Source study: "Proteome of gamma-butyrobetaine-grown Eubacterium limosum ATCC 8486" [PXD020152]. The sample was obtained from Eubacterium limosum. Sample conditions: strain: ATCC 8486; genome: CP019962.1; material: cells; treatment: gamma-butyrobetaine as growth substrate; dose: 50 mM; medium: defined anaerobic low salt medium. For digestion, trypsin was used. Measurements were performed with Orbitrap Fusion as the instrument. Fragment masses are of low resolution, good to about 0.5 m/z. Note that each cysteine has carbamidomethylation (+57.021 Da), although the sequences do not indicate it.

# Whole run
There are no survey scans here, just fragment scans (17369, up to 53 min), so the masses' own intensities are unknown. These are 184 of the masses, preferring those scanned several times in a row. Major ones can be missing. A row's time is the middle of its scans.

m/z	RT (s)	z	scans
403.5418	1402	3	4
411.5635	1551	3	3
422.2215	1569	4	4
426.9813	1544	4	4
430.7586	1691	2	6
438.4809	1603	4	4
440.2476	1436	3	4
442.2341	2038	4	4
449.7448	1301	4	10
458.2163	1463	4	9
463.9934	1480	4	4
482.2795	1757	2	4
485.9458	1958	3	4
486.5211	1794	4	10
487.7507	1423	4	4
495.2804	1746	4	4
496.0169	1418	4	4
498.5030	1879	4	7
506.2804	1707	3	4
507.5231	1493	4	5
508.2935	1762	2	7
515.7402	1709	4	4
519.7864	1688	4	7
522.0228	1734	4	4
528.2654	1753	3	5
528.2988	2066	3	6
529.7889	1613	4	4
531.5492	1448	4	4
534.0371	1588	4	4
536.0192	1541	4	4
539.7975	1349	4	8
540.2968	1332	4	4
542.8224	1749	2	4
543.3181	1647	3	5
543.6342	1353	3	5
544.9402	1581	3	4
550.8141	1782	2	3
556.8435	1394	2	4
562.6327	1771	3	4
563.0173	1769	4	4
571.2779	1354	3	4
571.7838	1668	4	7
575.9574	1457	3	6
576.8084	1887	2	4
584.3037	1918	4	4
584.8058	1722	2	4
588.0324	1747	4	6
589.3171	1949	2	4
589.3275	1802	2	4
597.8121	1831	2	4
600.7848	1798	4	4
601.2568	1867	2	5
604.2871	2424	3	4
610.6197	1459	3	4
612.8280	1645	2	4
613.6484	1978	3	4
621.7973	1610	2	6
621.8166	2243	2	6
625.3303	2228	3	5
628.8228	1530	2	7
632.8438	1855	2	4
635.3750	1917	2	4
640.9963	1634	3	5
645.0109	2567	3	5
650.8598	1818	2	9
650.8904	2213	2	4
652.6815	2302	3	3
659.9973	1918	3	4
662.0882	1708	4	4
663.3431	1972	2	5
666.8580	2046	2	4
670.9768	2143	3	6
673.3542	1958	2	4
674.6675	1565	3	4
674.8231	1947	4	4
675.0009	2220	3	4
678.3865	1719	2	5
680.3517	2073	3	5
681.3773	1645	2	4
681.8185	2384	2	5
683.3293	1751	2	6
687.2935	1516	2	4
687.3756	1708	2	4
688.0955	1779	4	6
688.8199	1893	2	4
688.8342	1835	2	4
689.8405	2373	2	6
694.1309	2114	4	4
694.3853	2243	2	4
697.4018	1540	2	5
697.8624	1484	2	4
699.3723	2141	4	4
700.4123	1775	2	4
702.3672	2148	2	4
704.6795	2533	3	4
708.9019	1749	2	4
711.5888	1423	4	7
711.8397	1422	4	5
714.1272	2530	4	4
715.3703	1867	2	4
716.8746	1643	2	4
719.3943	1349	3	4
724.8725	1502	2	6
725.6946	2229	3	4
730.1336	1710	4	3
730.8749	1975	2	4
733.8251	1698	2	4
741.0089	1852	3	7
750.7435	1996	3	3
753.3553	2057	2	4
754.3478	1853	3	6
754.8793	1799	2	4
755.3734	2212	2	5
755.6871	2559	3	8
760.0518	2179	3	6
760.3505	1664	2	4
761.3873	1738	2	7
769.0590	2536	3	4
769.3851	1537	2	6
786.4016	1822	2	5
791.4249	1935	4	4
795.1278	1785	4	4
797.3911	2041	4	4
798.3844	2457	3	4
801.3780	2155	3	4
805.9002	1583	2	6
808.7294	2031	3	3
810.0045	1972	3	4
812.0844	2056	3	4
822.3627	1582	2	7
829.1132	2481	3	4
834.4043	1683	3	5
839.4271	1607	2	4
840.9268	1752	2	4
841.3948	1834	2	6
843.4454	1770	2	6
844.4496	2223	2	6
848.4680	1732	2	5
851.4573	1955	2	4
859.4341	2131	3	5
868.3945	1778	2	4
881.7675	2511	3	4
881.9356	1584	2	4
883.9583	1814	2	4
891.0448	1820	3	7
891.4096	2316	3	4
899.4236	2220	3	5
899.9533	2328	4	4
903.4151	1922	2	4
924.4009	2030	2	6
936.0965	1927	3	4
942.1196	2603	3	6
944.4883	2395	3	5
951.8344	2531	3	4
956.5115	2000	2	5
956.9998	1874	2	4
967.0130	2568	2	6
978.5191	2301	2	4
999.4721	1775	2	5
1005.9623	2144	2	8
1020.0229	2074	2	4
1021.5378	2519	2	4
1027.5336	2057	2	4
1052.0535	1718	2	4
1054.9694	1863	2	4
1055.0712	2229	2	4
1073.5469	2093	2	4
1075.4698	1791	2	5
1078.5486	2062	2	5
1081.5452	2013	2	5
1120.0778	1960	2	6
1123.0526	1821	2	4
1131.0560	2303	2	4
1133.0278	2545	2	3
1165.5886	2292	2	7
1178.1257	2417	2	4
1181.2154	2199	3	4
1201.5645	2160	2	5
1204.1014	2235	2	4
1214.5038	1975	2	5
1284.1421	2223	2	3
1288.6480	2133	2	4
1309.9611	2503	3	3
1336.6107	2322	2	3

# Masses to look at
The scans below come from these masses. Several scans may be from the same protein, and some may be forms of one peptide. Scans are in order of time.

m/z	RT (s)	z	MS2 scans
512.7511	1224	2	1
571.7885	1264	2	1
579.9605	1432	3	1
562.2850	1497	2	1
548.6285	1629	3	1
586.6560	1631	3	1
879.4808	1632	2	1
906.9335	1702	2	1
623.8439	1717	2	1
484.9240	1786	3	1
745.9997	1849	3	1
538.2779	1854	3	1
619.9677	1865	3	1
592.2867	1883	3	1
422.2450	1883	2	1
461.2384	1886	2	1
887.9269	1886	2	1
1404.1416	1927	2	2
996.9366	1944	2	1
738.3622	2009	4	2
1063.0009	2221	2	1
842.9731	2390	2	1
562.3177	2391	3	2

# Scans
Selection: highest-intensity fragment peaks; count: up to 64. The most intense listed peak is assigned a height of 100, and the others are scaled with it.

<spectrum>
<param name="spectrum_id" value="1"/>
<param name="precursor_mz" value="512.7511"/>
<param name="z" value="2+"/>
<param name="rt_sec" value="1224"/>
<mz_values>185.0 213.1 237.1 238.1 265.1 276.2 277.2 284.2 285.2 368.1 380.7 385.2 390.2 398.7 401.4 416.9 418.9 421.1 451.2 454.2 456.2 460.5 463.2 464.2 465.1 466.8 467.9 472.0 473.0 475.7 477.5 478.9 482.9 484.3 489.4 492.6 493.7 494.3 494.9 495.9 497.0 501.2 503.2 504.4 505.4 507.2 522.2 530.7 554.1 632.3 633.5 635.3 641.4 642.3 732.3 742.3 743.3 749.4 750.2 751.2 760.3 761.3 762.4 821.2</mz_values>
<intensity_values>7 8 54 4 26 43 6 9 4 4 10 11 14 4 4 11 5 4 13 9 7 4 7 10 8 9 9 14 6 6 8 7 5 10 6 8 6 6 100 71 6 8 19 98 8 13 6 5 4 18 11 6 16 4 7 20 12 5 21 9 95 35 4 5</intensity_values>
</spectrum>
Matched peaks:
| m/z | ion |
|---|---|
| 237.1 | a2 |
| 265.1 | b2 |
| 276.2 | y2 |
| 380.7 | y6²⁺ |
| 390.2 | y3 |
| 503.2 | y4 |
| 522.2 | b4 |
| 632.3 | y5 |
| 635.3 | b5 |
| 732.3 | b6-NH3 |
| 749.4 | b6 |
| 760.3 | y6 |
| 761.3 | y6 M+1 |
Peptide: TYQEINEK - 0.99

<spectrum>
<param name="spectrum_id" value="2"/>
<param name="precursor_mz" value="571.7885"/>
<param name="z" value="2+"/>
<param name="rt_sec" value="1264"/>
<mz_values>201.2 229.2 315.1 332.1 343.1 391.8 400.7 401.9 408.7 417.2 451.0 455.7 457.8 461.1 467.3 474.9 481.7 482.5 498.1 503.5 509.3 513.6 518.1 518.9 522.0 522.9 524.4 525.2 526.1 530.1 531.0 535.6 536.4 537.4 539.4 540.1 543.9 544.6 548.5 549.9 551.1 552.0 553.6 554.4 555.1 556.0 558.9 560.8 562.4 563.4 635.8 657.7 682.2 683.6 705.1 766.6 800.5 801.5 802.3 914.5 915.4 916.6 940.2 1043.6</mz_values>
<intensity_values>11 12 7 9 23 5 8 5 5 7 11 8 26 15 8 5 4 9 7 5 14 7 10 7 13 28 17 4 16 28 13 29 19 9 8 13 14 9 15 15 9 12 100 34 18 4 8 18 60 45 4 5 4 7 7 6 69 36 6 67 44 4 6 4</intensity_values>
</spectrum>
Matched peaks:
| m/z | ion |
|---|---|
| 201.2 | a2 |
| 229.2 | b2 |
| 332.1 | y3 |
| 343.1 | b3 |
| 400.7 | y7²⁺ |
| 457.8 | y8²⁺ |
| 461.1 | y4 |
| 562.4 | precursor-H2O²⁺ |
| 682.2 | b6 |
| 800.5 | y7 |
| 801.5 | y7 M+1 |
| 914.5 | y8 |
| 915.4 | y8 M+1 |
| 1043.6 | y9 |
Peptide: VENPELEQGK - 0.99

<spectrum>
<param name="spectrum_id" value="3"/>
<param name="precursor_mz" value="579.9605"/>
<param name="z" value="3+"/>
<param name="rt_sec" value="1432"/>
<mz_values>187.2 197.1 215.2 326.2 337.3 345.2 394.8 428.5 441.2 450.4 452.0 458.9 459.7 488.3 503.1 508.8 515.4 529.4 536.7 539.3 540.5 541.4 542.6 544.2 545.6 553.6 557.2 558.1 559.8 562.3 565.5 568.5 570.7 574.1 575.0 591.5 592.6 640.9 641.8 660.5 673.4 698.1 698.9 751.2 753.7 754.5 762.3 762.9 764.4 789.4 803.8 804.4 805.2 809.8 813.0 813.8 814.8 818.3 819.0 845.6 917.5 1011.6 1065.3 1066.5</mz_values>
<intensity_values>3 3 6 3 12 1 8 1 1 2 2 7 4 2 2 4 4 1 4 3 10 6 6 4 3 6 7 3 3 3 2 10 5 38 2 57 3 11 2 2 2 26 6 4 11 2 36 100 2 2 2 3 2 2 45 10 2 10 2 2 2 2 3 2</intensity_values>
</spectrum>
Matched peaks:
| m/z | ion |
|---|---|
| 187.2 | a2 |
| 197.1 | b2-H2O |
| 215.2 | b2 |
| 326.2 | b3-H2O |
| 337.3 | y6²⁺ |
| 488.3 | y4 |
| 539.3 | b5-H2O |
| 540.5 | y9²⁺ or b5-NH3 |
| 557.2 | b5 |
| 558.1 | b5 M+1 |
| 574.1 | precursor-H2O³⁺ |
| 591.5 | y10²⁺ |
| 640.9 | y11²⁺ |
| 673.4 | y6 |
| 698.1 | y12²⁺ |
| 753.7 | y13-H2O²⁺ or y13-NH3²⁺ |
| 762.3 | y13²⁺ |
| 813.0 | y14²⁺ |
| 917.5 | y8 |
| 1065.3 | b9 |
| 1066.5 | b9 M+1 |
Peptide: ITENVTYEN[+0.9840]GKEIAR - 0.98

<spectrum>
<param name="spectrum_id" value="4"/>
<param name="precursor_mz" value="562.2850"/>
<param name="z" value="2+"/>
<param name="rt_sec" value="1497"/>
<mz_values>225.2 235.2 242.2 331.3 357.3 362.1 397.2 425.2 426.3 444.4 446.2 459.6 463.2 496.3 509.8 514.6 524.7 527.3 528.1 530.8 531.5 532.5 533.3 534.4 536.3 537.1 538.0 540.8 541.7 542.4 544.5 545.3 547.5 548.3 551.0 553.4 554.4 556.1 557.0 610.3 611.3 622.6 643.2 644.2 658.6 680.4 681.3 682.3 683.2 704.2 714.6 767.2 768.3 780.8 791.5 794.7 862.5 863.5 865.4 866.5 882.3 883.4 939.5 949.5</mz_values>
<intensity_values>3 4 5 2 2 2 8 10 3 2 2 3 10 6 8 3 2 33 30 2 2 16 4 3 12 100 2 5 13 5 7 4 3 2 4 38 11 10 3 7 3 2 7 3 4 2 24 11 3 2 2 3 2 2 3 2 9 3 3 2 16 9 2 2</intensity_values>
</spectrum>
Matched peaks:
| m/z | ion |
|---|---|
| 362.1 | y3 |
| 425.2 | b4-H2O |
| 426.3 | b4-H2O M+1 |
| 446.2 | y4-NH3 |
| 463.2 | y4 |
| 496.3 | b5-H2O |
| 553.4 | precursor-H2O²⁺ |
| 610.3 | y5 |
| 611.3 | y5 M+1 |
| 643.2 | b6-H2O |
| 644.2 | b6-H2O M+1 |
| 681.3 | y6 |
| 682.3 | y6 M+1 |
| 865.4 | y8 |
| 866.5 | y8 M+1 |
Peptide: EEAIAFTSQK - 0.99

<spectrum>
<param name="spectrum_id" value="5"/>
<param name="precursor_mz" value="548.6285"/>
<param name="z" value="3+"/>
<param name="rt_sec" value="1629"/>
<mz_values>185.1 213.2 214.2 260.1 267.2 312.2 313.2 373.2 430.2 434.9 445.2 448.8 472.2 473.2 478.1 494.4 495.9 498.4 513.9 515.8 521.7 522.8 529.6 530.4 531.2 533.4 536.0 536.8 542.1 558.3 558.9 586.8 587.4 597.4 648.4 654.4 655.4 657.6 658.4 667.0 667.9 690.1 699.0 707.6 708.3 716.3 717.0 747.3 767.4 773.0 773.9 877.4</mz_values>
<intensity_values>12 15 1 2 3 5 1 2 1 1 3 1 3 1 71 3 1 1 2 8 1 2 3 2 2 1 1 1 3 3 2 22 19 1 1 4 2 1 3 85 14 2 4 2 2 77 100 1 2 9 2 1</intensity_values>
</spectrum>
Matched peaks:
| m/z | ion |
|---|---|
| 185.1 | a2 |
| 213.2 | b2 |
| 312.2 | b3 |
| 373.2 | y3 |
| 445.2 | y13³⁺ |
| 472.2 | b4 |
| 473.2 | b4 M+1 |
| 478.1 | y14³⁺ |
| 494.4 | y9²⁺ |
| 586.8 | y12²⁺ |
| 654.4 | y6 |
| 655.4 | y6 M+1 |
| 667.0 | y13²⁺ |
| 716.3 | y14²⁺ |
| 773.0 | y15²⁺ |
Peptide: VLVCGGAGYIGSHVVR - 0.99

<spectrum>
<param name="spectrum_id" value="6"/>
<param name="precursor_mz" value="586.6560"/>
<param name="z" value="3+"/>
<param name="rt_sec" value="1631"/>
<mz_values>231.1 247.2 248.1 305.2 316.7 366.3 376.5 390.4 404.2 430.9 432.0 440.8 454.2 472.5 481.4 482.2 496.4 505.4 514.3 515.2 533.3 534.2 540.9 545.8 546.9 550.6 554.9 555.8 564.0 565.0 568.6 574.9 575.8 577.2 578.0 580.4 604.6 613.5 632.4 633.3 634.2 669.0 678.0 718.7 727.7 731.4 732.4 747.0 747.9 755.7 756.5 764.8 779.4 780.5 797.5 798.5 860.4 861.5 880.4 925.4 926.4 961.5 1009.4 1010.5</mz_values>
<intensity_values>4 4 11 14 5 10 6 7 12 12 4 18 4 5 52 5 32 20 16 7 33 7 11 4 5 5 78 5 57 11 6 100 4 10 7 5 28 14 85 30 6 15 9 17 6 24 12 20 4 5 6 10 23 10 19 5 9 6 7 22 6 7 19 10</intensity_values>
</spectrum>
Matched peaks:
| m/z | ion |
|---|---|
| 231.1 | b2 |
| 248.1 | y2 |
| 305.2 | y3 |
| 316.7 | y6²⁺ |
| 366.3 | y7²⁺ |
| 404.2 | y4 |
| 430.9 | y8²⁺ |
| 440.8 | b8-H2O²⁺ |
| 454.2 | b4-H2O |
| 481.4 | y9²⁺ |
| 505.4 | b9-H2O²⁺ |
| 514.3 | b9²⁺ |
| 533.3 | y5 |
| 534.2 | y5 M+1 |
| 554.9 | b10-H2O²⁺ |
| 564.0 | b10²⁺ |
| 604.6 | b11-H2O²⁺ |
| 613.5 | b11²⁺ |
| 632.4 | y6 |
| 633.3 | y6 M+1 |
| 669.0 | b12-H2O²⁺ |
| 678.0 | b12²⁺ |
| 731.4 | y7 |
| 732.4 | y7 M+1 |
| 747.0 | b14-H2O²⁺ |
| 764.8 | y14²⁺ |
| 779.4 | b7-H2O |
| 780.5 | b7-H2O M+1 |
| 797.5 | b7 or b15-H2O²⁺ |
| 860.4 | y8 |
| 861.5 | y8 M+1 |
| 880.4 | b8-H2O |
| 961.5 | y9 |
Peptide: ETIKEPVTEVVEVGTK - 0.99

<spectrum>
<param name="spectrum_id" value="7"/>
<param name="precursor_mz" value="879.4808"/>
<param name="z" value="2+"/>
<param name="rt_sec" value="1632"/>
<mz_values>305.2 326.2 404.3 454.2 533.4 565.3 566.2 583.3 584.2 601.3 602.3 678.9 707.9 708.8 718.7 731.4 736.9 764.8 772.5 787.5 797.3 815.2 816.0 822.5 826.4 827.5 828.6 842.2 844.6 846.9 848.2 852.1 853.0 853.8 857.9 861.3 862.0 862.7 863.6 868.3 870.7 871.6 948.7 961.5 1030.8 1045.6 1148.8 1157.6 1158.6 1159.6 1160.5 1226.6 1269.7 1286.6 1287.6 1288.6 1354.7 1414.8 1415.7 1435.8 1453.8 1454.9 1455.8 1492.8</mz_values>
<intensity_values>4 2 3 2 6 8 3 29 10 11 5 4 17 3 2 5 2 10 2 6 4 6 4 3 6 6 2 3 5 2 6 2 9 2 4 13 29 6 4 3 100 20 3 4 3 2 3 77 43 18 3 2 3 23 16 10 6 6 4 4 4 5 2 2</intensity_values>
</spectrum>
Same neutral mass as scan 6, in a different charge state and at about the same time. The peaks in common include scan 6's y3, y4, y5, y7, y9 and y14²⁺.
Matched peaks:
| m/z | ion |
|---|---|
| 305.2 | y3 |
| 326.2 | b3-H2O |
| 404.3 | y4 |
| 454.2 | b4-H2O |
| 533.4 | y5 |
| 583.3 | b5-H2O |
| 601.3 | b5 |
| 602.3 | b5 M+1 |
| 707.9 | y13²⁺ |
| 731.4 | y7 |
| 764.8 | y14²⁺ |
| 870.7 | precursor-H2O²⁺ |
| 961.5 | y9 |
| 1157.6 | y11 |
| 1158.6 | y11 M+1 |
| 1269.7 | y12-NH3 |
| 1286.6 | y12 |
| 1287.6 | y12 M+1 |
| 1354.7 | b12 |
| 1414.8 | y13 |
| 1415.7 | y13 M+1 |
| 1435.8 | b13-H2O |
| 1453.8 | b13 |
| 1492.8 | b14-H2O |
Peptide: ETIKEPVTEVVEVGTK - 0.99

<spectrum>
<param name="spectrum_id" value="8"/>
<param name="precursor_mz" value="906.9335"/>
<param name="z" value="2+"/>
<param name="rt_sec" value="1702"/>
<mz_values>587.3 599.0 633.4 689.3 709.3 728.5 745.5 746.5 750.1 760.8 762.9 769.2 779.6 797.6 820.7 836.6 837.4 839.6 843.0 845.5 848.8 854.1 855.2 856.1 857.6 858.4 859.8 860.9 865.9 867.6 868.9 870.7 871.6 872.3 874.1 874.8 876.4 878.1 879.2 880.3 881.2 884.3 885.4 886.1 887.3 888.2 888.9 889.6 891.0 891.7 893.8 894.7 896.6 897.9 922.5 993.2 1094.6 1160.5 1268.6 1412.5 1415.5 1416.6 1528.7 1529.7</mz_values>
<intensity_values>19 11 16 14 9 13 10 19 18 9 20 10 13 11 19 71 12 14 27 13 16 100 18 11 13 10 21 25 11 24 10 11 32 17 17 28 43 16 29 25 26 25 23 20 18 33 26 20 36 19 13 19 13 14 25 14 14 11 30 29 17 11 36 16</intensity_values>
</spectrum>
Matched peaks:
| m/z | ion |
|---|---|
| 587.3 | y5 |
| 750.1 | y6 |
| 897.9 | precursor-H2O²⁺ |
| 922.5 | y8 |
| 1094.6 | y10 |
| 1268.6 | y12 |
| 1412.5 | b13 |
| 1415.5 | y13 |
| 1416.6 | y13 M+1 |
| 1528.7 | y14 |
| 1529.7 | y14 M+1 |
Peptide: HFIFSSTAATYGEPER - 0.99

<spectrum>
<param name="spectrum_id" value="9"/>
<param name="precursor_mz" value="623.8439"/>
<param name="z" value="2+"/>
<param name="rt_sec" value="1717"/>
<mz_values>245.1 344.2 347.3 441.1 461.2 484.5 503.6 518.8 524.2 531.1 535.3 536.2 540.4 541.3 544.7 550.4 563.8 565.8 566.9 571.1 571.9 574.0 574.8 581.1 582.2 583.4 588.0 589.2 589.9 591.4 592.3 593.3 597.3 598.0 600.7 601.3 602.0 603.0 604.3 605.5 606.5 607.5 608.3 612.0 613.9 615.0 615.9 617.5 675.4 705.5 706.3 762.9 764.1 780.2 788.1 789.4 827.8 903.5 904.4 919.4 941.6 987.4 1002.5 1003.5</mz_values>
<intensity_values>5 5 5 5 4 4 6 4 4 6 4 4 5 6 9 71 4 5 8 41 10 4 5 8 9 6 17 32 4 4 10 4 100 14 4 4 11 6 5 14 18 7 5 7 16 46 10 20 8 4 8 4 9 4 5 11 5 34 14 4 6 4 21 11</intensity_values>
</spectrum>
Matched peaks:
| m/z | ion |
|---|---|
| 245.1 | b2 |
| 344.2 | b3 |
| 347.3 | y3 |
| 441.1 | b4-NH3 |
| 461.2 | y4 |
| 550.4 | y10²⁺ |
| 615.0 | precursor-H2O²⁺ |
| 675.4 | y6 |
| 789.4 | y7 |
| 903.5 | y8 |
| 904.4 | y8 M+1 |
| 987.4 | b9 |
| 1002.5 | y9 |
| 1003.5 | y9 M+1 |
Peptide: FPVNNTLNSLK - 0.99

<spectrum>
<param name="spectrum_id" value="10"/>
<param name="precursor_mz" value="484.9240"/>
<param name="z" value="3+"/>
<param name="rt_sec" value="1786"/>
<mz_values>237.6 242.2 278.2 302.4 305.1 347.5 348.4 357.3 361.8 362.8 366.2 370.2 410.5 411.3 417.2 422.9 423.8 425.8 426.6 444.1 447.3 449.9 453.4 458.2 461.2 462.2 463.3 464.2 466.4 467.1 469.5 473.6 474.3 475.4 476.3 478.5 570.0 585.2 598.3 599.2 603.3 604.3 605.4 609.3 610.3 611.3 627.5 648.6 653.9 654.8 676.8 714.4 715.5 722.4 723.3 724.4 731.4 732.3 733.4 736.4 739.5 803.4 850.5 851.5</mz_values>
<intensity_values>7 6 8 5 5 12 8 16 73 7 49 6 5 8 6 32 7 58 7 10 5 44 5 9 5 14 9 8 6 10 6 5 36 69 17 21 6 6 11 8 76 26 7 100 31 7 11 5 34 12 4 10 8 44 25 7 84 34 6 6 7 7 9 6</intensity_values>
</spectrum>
Matched peaks:
| m/z | ion |
|---|---|
| 237.6 | y4²⁺ |
| 278.2 | y2 |
| 305.1 | b5²⁺ |
| 357.3 | y6-H2O²⁺ |
| 361.8 | b6²⁺ |
| 366.2 | y6²⁺ |
| 422.9 | y7²⁺ |
| 425.8 | b7²⁺ |
| 444.1 | b4-H2O |
| 462.2 | b4 |
| 474.3 | y4 |
| 603.3 | y5 |
| 604.3 | y5 M+1 |
| 609.3 | b5 |
| 610.3 | b5 M+1 |
| 653.9 | b11²⁺ |
| 722.4 | b6 |
| 723.3 | b6 M+1 |
| 731.4 | y6 |
| 732.3 | y6 M+1 |
| 850.5 | b7 |
| 851.5 | b7 M+1 |
Peptide: KGEFFLQEPVMK - 0.99

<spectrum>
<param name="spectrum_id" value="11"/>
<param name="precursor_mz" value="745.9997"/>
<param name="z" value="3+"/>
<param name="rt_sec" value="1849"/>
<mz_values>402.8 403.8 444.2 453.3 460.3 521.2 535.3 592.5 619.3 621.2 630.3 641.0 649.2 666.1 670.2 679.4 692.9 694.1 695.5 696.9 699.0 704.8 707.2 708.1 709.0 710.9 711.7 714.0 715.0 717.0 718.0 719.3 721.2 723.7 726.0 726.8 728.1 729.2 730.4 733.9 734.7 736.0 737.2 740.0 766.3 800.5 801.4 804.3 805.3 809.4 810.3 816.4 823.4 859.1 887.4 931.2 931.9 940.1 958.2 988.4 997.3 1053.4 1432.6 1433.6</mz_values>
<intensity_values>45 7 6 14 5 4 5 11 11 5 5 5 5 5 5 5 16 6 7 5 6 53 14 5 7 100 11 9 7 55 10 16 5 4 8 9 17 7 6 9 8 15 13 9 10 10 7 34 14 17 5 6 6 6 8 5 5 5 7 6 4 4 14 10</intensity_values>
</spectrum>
Matched peaks:
| m/z | ion |
|---|---|
| 402.8 | y7²⁺ |
| 453.3 | y8²⁺ |
| 535.3 | y4 |
| 592.5 | y10²⁺ |
| 619.3 | b5 |
| 707.2 | y6 |
| 708.1 | y6 M+1 |
| 717.0 | b12²⁺ |
| 726.8 | y13-H2O²⁺ |
| 736.0 | y13²⁺ |
| 740.0 | precursor-H2O³⁺ |
| 766.3 | b6 |
| 804.3 | y7 |
| 805.3 | y7 M+1 |
| 809.4 | y14²⁺ |
| 823.4 | b7 |
| 887.4 | y8-H2O |
| 1053.4 | b9 |
| 1432.6 | b12 |
| 1433.6 | b12 M+1 |
Peptide: DKIYVFGDDYDTPDGSCIR - 0.99

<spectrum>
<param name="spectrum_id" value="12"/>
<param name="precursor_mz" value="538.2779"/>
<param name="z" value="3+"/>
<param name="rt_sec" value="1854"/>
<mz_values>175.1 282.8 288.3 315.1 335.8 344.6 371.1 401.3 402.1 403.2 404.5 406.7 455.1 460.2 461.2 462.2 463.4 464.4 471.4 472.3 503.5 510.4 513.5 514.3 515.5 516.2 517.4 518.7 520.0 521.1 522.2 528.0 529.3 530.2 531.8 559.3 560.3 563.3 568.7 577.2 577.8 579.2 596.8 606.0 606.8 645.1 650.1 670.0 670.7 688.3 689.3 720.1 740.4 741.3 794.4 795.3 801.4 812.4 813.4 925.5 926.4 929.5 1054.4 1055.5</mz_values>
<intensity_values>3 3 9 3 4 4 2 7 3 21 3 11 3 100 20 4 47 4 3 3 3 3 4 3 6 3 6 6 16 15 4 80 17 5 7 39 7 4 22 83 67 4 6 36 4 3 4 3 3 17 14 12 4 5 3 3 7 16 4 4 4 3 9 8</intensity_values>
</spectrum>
Matched peaks:
| m/z | ion |
|---|---|
| 175.1 | y1 |
| 288.3 | y2 |
| 315.1 | b3 |
| 344.6 | y6²⁺ |
| 401.3 | y7²⁺ |
| 403.2 | y3 |
| 406.7 | b8²⁺ |
| 460.2 | y4 |
| 461.2 | y4 M+1 |
| 463.4 | b9²⁺ |
| 518.7 | b10-H2O²⁺ |
| 528.0 | b10²⁺ |
| 559.3 | y5 |
| 560.3 | y5 M+1 |
| 577.2 | b11²⁺ |
| 596.8 | b12-H2O²⁺ |
| 606.0 | b12²⁺ |
| 688.3 | y6 |
| 720.1 | b14²⁺ |
| 741.3 | b7 |
| 794.4 | b8-H2O |
| 801.4 | y7 |
| 812.4 | b8 |
| 813.4 | b8 M+1 |
| 925.5 | b9 |
| 1054.4 | b10 |
Peptide: QSVPEEAALEVGDIR - 0.99

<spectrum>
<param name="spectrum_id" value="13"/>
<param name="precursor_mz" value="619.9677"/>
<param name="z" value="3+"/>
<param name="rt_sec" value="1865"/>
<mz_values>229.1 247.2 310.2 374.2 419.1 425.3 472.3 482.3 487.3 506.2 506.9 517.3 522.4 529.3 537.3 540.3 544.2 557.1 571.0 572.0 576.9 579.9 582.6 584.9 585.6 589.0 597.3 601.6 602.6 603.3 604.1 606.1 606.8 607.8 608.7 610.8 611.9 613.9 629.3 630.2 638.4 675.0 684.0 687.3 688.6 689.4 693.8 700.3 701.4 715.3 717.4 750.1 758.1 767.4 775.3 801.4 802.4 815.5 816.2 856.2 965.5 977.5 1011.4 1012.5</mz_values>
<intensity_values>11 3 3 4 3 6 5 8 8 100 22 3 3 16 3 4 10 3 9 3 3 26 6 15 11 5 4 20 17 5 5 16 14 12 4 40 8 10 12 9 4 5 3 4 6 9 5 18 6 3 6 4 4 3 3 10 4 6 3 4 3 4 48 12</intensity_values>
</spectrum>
Matched peaks:
| m/z | ion |
|---|---|
| 310.2 | y2 |
| 425.3 | y3 |
| 482.3 | y4 |
| 522.4 | y9²⁺ |
| 529.3 | b9²⁺ |
| 571.0 | b10-H2O²⁺ |
| 579.9 | b10²⁺ |
| 597.3 | b5-H2O |
| 606.8 | b11-NH3²⁺ or b11-H2O²⁺ |
| 629.3 | y5 |
| 700.3 | y6 |
| 701.4 | y6 M+1 |
| 717.4 | b13²⁺ |
| 801.4 | y7 |
| 802.4 | y7 M+1 |
| 815.5 | b7 |
Peptide: DRELTAEEITAFGDYK - 0.99

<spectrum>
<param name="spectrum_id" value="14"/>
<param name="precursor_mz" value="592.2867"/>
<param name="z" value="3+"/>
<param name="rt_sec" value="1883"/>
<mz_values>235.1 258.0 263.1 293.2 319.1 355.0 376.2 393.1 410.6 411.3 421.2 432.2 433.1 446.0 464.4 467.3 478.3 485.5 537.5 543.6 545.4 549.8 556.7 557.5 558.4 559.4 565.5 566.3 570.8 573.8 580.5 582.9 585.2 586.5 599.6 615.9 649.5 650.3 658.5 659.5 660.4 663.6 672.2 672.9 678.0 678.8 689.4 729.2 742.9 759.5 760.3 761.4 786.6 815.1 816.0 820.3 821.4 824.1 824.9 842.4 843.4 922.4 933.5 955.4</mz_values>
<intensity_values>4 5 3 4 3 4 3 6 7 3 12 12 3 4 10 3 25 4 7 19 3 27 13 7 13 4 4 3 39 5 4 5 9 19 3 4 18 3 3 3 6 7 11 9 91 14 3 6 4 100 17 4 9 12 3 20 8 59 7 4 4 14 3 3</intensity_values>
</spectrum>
Matched peaks:
| m/z | ion |
|---|---|
| 258.0 | b3 |
| 319.1 | y3 |
| 421.2 | b4 |
| 432.2 | y4 |
| 433.1 | y4 M+1 |
| 467.3 | y8²⁺ |
| 478.3 | b5 or b10²⁺ |
| 545.4 | y5 |
| 558.4 | b11²⁺ |
| 585.2 | y10²⁺ |
| 586.5 | precursor-H2O³⁺ |
| 615.9 | b12²⁺ |
| 649.5 | y12²⁺ |
| 660.4 | y6 |
| 672.2 | b13²⁺ |
| 678.0 | y13²⁺ |
| 759.5 | y14²⁺ |
| 786.6 | b15²⁺ |
| 815.1 | b16²⁺ or y15-H2O²⁺ |
| 820.3 | y7 |
| 821.4 | y7 M+1 |
| 824.1 | y15²⁺ |
| 842.4 | b9 |
| 933.5 | y8 |
| 955.4 | b10 |
Peptide: GAEYGGAHVICDLIDGK - 0.99

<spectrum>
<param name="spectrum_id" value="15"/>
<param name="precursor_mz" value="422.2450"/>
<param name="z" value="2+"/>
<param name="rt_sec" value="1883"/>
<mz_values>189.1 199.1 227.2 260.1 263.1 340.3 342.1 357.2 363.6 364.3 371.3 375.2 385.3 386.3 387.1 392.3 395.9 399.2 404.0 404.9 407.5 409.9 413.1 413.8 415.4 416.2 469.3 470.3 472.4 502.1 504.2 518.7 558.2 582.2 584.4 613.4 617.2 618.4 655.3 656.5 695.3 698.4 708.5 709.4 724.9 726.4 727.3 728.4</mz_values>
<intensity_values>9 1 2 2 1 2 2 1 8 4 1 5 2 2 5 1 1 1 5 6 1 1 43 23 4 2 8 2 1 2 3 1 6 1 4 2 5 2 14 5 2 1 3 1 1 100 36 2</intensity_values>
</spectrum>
Matched peaks:
| m/z | ion |
|---|---|
| 189.1 | y2 |
| 227.2 | b2 |
| 260.1 | y3 |
| 375.2 | y4 |
| 413.1 | precursor-H2O²⁺ |
| 469.3 | b4 |
| 470.3 | b4 M+1 |
| 504.2 | y5 |
| 584.4 | b5 |
| 617.2 | y6 |
| 618.4 | y6 M+1 |
| 655.3 | b6 |
| 656.5 | b6 M+1 |
| 708.5 | b7-H2O |
| 709.4 | b7-H2O M+1 |
| 726.4 | b7 |
| 727.3 | b7 M+1 |
Peptide: ILIEDAAV - 0.99

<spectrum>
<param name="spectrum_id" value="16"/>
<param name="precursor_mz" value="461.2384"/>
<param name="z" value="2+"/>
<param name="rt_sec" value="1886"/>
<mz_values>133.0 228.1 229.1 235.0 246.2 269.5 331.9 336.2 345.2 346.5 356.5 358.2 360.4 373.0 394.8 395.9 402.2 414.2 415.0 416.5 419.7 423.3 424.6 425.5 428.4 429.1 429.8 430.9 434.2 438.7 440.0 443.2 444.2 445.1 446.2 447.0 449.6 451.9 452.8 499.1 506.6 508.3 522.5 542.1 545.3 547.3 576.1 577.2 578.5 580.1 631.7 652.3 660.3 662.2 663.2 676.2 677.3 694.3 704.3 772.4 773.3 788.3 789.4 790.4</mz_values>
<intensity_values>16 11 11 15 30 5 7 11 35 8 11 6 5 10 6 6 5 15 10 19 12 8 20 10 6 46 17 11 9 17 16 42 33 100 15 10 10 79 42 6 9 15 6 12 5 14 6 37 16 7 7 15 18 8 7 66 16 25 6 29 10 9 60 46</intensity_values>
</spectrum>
Matched peaks:
| m/z | ion |
|---|---|
| 133.0 | y1 |
| 228.1 | b2 |
| 229.1 | y2-NH3 |
| 246.2 | y2 |
| 345.2 | y3 |
| 414.2 | b4 |
| 451.9 | precursor-H2O²⁺ |
| 508.3 | y4 |
| 577.2 | b5 |
| 676.2 | b6 |
| 694.3 | y6 |
| 772.4 | b7-NH3 |
| 773.3 | b7-NH3 M+1 |
| 789.4 | b7 |
Peptide: NLDAYVLN - 0.99

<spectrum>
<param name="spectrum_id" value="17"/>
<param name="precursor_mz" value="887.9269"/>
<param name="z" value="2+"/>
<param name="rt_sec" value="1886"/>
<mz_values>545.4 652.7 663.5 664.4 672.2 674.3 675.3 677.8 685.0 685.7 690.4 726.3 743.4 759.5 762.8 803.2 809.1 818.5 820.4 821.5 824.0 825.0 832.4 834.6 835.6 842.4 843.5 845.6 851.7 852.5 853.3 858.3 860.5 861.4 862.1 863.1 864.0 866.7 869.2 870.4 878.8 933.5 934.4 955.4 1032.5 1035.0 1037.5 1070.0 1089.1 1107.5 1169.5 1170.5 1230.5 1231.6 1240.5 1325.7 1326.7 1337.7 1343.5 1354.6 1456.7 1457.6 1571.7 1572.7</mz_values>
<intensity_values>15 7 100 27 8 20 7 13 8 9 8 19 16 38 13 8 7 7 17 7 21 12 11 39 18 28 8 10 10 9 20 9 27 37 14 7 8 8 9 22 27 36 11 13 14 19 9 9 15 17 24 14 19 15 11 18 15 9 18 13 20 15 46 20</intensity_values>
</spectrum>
The same neutral mass as scan 14, in a different charge state and at about the same time. Recurring here: that scan's b10, b13²⁺, y5, y7, y8, y13²⁺, y14²⁺ and y15²⁺.
Matched peaks:
| m/z | ion |
|---|---|
| 545.4 | y5 |
| 663.5 | b13-H2O²⁺ |
| 672.2 | b13²⁺ |
| 677.8 | y13²⁺ |
| 743.4 | b8 |
| 759.5 | y14²⁺ |
| 803.2 | y7-NH3 |
| 820.4 | y7 |
| 821.5 | y7 M+1 |
| 824.0 | y15²⁺ |
| 842.4 | b9 |
| 843.5 | b9 M+1 |
| 878.8 | precursor-H2O²⁺ |
| 933.5 | y8 |
| 934.4 | y8 M+1 |
| 955.4 | b10 |
| 1032.5 | y9 |
| 1169.5 | y10 |
| 1170.5 | y10 M+1 |
| 1230.5 | b12 |
| 1231.6 | b12 M+1 |
| 1240.5 | y11 |
| 1343.5 | b13 |
| 1354.6 | y13 |
| 1456.7 | b14 |
| 1457.6 | b14 M+1 |
| 1571.7 | b15 |
| 1572.7 | b15 M+1 |
Peptide: GAEYGGAHVICDLIDGK - 0.99

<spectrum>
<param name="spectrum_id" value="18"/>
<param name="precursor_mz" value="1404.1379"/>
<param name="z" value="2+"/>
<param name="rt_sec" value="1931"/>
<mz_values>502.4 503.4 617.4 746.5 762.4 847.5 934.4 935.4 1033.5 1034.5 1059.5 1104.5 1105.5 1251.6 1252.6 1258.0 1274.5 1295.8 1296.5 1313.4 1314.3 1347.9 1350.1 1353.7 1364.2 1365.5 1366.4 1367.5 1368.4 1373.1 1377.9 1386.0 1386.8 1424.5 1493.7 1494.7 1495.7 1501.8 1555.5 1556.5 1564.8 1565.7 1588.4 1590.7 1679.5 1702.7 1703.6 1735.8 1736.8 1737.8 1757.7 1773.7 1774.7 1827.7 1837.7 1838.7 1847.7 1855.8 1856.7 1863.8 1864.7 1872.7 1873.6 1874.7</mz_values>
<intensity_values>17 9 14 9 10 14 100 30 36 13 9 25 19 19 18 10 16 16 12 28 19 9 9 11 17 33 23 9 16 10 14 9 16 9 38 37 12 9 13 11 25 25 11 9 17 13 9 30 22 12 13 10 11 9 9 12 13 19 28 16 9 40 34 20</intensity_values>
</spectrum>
Matched peaks: no ion series assigned
Peptide: unknown

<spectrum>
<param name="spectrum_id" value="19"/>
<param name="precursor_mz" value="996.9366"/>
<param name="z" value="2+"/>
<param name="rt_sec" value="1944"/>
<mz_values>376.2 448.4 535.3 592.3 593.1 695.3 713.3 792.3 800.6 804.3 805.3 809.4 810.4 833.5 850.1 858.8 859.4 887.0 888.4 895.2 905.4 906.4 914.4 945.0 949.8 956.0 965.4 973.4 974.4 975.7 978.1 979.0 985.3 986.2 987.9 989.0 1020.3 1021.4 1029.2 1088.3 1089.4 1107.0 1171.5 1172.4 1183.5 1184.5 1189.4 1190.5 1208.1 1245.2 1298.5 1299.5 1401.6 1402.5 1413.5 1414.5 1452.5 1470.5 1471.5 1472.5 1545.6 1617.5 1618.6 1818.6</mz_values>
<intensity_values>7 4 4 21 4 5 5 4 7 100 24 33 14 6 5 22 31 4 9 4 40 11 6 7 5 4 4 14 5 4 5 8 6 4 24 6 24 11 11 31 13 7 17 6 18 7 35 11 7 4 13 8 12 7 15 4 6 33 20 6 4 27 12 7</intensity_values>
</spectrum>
Relative to scan 11, the neutral mass is about 243.12 Da lighter. The peaks in common include that scan's y4, y7 and y14²⁺. Moved by the same mass: that scan's b5 to 376.2 (b3 here), b12 to 1189.4 (b10 here).
Matched peaks:
| m/z | ion |
|---|---|
| 376.2 | b3 |
| 535.3 | y4 |
| 592.3 | y5 |
| 695.3 | b6 |
| 792.3 | b7-H2O |
| 804.3 | y7 |
| 805.3 | y7 M+1 |
| 809.4 | y14²⁺ |
| 858.8 | y15²⁺ |
| 888.4 | y8-NH3 |
| 905.4 | y8 |
| 906.4 | y8 M+1 |
| 973.4 | b8 |
| 974.4 | b8 M+1 |
| 987.9 | precursor-H2O²⁺ |
| 1020.3 | y9 |
| 1021.4 | y9 M+1 |
| 1088.3 | b9 |
| 1089.4 | b9 M+1 |
| 1171.5 | b10-H2O |
| 1172.4 | b10-H2O M+1 |
| 1183.5 | y10 |
| 1184.5 | y10 M+1 |
| 1189.4 | b10 |
| 1190.5 | b10 M+1 |
| 1298.5 | y11 |
| 1299.5 | y11 M+1 |
| 1401.6 | b12 |
| 1402.5 | b12 M+1 |
| 1413.5 | y12 |
| 1414.5 | y12 M+1 |
| 1452.5 | y13-H2O |
| 1470.5 | y13 |
| 1471.5 | y13 M+1 |
| 1545.6 | b14 |
| 1617.5 | y14 |
| 1618.6 | y14 M+1 |
| 1818.6 | b16 |
Peptide: IYVFGDDYDTPDGSCIR - 0.99

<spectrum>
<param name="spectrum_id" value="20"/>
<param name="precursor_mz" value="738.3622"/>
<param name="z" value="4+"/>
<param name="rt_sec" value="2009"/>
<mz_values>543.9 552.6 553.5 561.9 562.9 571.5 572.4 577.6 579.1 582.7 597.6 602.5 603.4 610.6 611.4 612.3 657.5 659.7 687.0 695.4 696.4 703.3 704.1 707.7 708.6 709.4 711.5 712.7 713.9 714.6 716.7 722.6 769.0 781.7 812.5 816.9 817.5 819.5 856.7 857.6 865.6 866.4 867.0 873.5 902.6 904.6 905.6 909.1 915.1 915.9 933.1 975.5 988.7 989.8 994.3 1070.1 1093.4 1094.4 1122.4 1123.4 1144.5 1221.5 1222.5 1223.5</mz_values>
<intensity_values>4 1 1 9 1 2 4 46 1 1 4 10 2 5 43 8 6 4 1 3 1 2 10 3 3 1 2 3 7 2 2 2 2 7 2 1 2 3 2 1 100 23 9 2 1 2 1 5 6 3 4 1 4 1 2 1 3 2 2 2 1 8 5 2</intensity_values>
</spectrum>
Matched peaks: no ion series assigned
Peptide: no confident match

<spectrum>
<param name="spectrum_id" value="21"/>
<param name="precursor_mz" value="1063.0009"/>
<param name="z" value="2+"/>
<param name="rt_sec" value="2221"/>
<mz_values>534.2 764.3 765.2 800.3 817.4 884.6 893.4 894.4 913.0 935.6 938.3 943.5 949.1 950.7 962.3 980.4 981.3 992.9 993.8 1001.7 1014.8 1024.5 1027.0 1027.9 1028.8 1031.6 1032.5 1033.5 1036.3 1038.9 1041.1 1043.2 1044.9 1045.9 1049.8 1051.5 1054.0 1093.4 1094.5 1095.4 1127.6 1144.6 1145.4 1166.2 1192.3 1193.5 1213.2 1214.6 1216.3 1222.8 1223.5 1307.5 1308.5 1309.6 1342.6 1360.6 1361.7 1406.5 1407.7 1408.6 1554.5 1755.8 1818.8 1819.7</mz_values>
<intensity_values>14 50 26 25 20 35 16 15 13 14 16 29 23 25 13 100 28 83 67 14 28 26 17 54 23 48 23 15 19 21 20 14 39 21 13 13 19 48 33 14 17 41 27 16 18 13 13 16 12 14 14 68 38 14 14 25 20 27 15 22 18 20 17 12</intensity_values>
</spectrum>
Matched peaks: no ion series assigned
Peptide: unidentified

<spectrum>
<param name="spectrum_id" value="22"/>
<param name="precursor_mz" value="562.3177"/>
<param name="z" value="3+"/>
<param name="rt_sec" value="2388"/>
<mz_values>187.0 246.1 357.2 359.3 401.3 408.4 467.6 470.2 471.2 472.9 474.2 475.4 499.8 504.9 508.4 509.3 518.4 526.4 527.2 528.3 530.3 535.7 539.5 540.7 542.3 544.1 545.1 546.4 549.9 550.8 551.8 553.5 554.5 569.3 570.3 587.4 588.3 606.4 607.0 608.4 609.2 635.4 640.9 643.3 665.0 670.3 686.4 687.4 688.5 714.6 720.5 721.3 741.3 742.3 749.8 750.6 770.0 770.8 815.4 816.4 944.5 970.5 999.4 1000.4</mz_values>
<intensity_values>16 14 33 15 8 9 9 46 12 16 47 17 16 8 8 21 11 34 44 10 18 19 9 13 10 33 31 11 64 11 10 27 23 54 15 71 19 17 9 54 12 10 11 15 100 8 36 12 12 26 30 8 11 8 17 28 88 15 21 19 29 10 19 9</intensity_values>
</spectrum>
Matched peaks:
| m/z | ion |
|---|---|
| 187.0 | b2 |
| 246.1 | y2 |
| 357.2 | b4 |
| 359.3 | y3 |
| 408.4 | y7²⁺ |
| 470.2 | b5 |
| 471.2 | b5 M+1 |
| 472.9 | y8²⁺ |
| 474.2 | y4 |
| 475.4 | y4 M+1 |
| 508.4 | y9²⁺ |
| 549.9 | b11²⁺ |
| 569.3 | b6 |
| 587.4 | y5 |
| 588.3 | y5 M+1 |
| 606.4 | b12²⁺ |
| 608.4 | y11²⁺ |
| 665.0 | y12²⁺ |
| 670.3 | b7 |
| 686.4 | y6 |
| 687.4 | y6 M+1 |
| 714.6 | y13²⁺ |
| 720.5 | b14²⁺ |
| 741.3 | b8 |
| 770.0 | b15²⁺ |
| 815.4 | y7 |
| 944.5 | y8 |
| 999.4 | b10 |
| 1000.4 | b10 M+1 |
Peptide: GEAVIVTAEEVIDIVK - 0.99

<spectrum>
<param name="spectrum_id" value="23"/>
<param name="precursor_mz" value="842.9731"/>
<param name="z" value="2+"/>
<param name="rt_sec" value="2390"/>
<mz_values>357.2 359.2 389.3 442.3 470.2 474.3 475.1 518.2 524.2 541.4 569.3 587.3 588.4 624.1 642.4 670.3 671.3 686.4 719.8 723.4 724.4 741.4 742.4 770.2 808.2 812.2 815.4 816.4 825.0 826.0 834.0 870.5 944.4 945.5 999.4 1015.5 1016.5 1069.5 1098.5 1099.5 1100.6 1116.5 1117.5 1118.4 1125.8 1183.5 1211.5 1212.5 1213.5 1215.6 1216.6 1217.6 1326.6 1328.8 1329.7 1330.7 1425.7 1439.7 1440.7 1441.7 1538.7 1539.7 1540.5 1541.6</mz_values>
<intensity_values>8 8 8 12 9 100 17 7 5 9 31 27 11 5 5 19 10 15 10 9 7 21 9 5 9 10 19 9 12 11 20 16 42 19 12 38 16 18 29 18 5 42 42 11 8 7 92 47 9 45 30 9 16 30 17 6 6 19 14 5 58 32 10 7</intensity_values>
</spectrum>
Same neutral mass as scan 22, at another charge and at about the same time. Recurring here: that scan's b8, b10, y3, y4, y5, y6, y7 and y8.
Matched peaks:
| m/z | ion |
|---|---|
| 357.2 | b4 |
| 359.2 | y3 |
| 470.2 | b5 |
| 474.3 | y4 |
| 475.1 | y4 M+1 |
| 569.3 | b6 |
| 587.3 | y5 |
| 588.4 | y5 M+1 |
| 642.4 | a7 |
| 670.3 | b7 |
| 671.3 | b7 M+1 |
| 686.4 | y6 |
| 723.4 | b8-H2O |
| 741.4 | b8 |
| 742.4 | b8 M+1 |
| 815.4 | y7 |
| 816.4 | y7 M+1 |
| 834.0 | precursor-H2O²⁺ |
| 870.5 | b9 |
| 944.4 | y8 |
| 945.5 | y8 M+1 |
| 999.4 | b10 |
| 1015.5 | y9 |
| 1016.5 | y9 M+1 |
| 1098.5 | b11 |
| 1116.5 | y10 |
| 1183.5 | a12 |
| 1211.5 | b12 |
| 1212.5 | b12 M+1 |
| 1215.6 | y11 |
| 1216.6 | y11 M+1 |
| 1326.6 | b13 |
| 1328.8 | y12 |
| 1329.7 | y12 M+1 |
| 1439.7 | b14 |
| 1440.7 | b14 M+1 |
| 1538.7 | b15 |
| 1539.7 | b15 M+1 |
Peptide: GEAVIVTAEEVIDIVK - 0.99

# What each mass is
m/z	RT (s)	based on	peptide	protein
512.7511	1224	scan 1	TYQEINEK	Homocysteine biosynthesis enzyme sulfur-incorporation domain-containing protein (A0AAC9QTR8)
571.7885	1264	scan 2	VENPELEQGK	G5 domain-containing protein (A0AAC9QXJ2)
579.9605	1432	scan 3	ITENVTYEN[+0.9840]GKEIAR	G5 domain-containing protein (A0AAC9QXJ2)
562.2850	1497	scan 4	EEAIAFTSQK	G5 domain-containing protein (A0AAC9QXJ2)
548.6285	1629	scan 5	VLVCGGAGYIGSHVVR	UDP-glucose 4-epimerase (A0AAC9W3X6)
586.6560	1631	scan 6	ETIKEPVTEVVEVGTK	G5 domain-containing protein (A0AAC9QXJ2)
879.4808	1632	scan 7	ETIKEPVTEVVEVGTK	G5 domain-containing protein (A0AAC9QXJ2)
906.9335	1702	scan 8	HFIFSSTAATYGEPER	UDP-glucose 4-epimerase (A0AAC9W3X6)
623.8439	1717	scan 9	FPVNNTLNSLK	Homocysteine biosynthesis enzyme sulfur-incorporation domain-containing protein (A0AAC9QTR8)
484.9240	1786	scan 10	KGEFFLQEPVMK	Homocysteine biosynthesis enzyme sulfur-incorporation domain-containing protein (A0AAC9QTR8)
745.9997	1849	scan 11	DKIYVFGDDYDTPDGSCIR	UDP-glucose 4-epimerase (A0AAC9W3X6)
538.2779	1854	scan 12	QSVPEEAALEVGDIR	UDP-glucose 4-epimerase (A0AAC9W3X6)
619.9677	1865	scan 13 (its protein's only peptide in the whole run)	DRELTAEEITAFGDYK	Uncharacterized protein (A0AAC9QRC7) (rests on one peptide)
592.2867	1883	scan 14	GAEYGGAHVICDLIDGK	Homocysteine biosynthesis enzyme sulfur-incorporation domain-containing protein (A0AAC9QTR8)
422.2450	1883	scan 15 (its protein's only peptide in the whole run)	ILIEDAAV	CooT family nickel-binding protein (A0A0U3EK72) (rests on one peptide)
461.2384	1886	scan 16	NLDAYVLN	G5 domain-containing protein (A0AAC9QXJ2)
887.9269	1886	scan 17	GAEYGGAHVICDLIDGK	Homocysteine biosynthesis enzyme sulfur-incorporation domain-containing protein (A0AAC9QTR8)
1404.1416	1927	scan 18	unassigned	-
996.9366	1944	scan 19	IYVFGDDYDTPDGSCIR	UDP-glucose 4-epimerase (A0AAC9W3X6)
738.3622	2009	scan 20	unassigned	-
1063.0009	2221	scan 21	unassigned	-
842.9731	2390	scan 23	GEAVIVTAEEVIDIVK	Homocysteine biosynthesis enzyme sulfur-incorporation domain-containing protein (A0AAC9QTR8)
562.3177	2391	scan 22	GEAVIVTAEEVIDIVK	Homocysteine biosynthesis enzyme sulfur-incorporation domain-containing protein (A0AAC9QTR8)

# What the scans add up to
- Scans 1, 9, 10, 14, 17, 22 and 23: 5 peptides of Homocysteine biosynthesis enzyme sulfur-incorporation domain-containing protein (B2M23_08225, A0AAC9QTR8). These scans cover residues 4-11, 15-30, 101-117 and 357-379 of its 386 residues.
- Scans 2, 3, 4, 6, 7 and 16: 5 peptides of G5 domain-containing protein (B2M23_18715, A0AAC9QXJ2). These scans cover residues 245-264, 278-292, 298-313 and 458-465 of its 465 residues.
- Scans 5, 8, 11, 12 and 19: 5 peptides of UDP-glucose 4-epimerase (B2M23_17040, A0AAC9W3X6). These scans cover residues 3-18, 39-53, 111-126 and 203-221 of its 330 residues.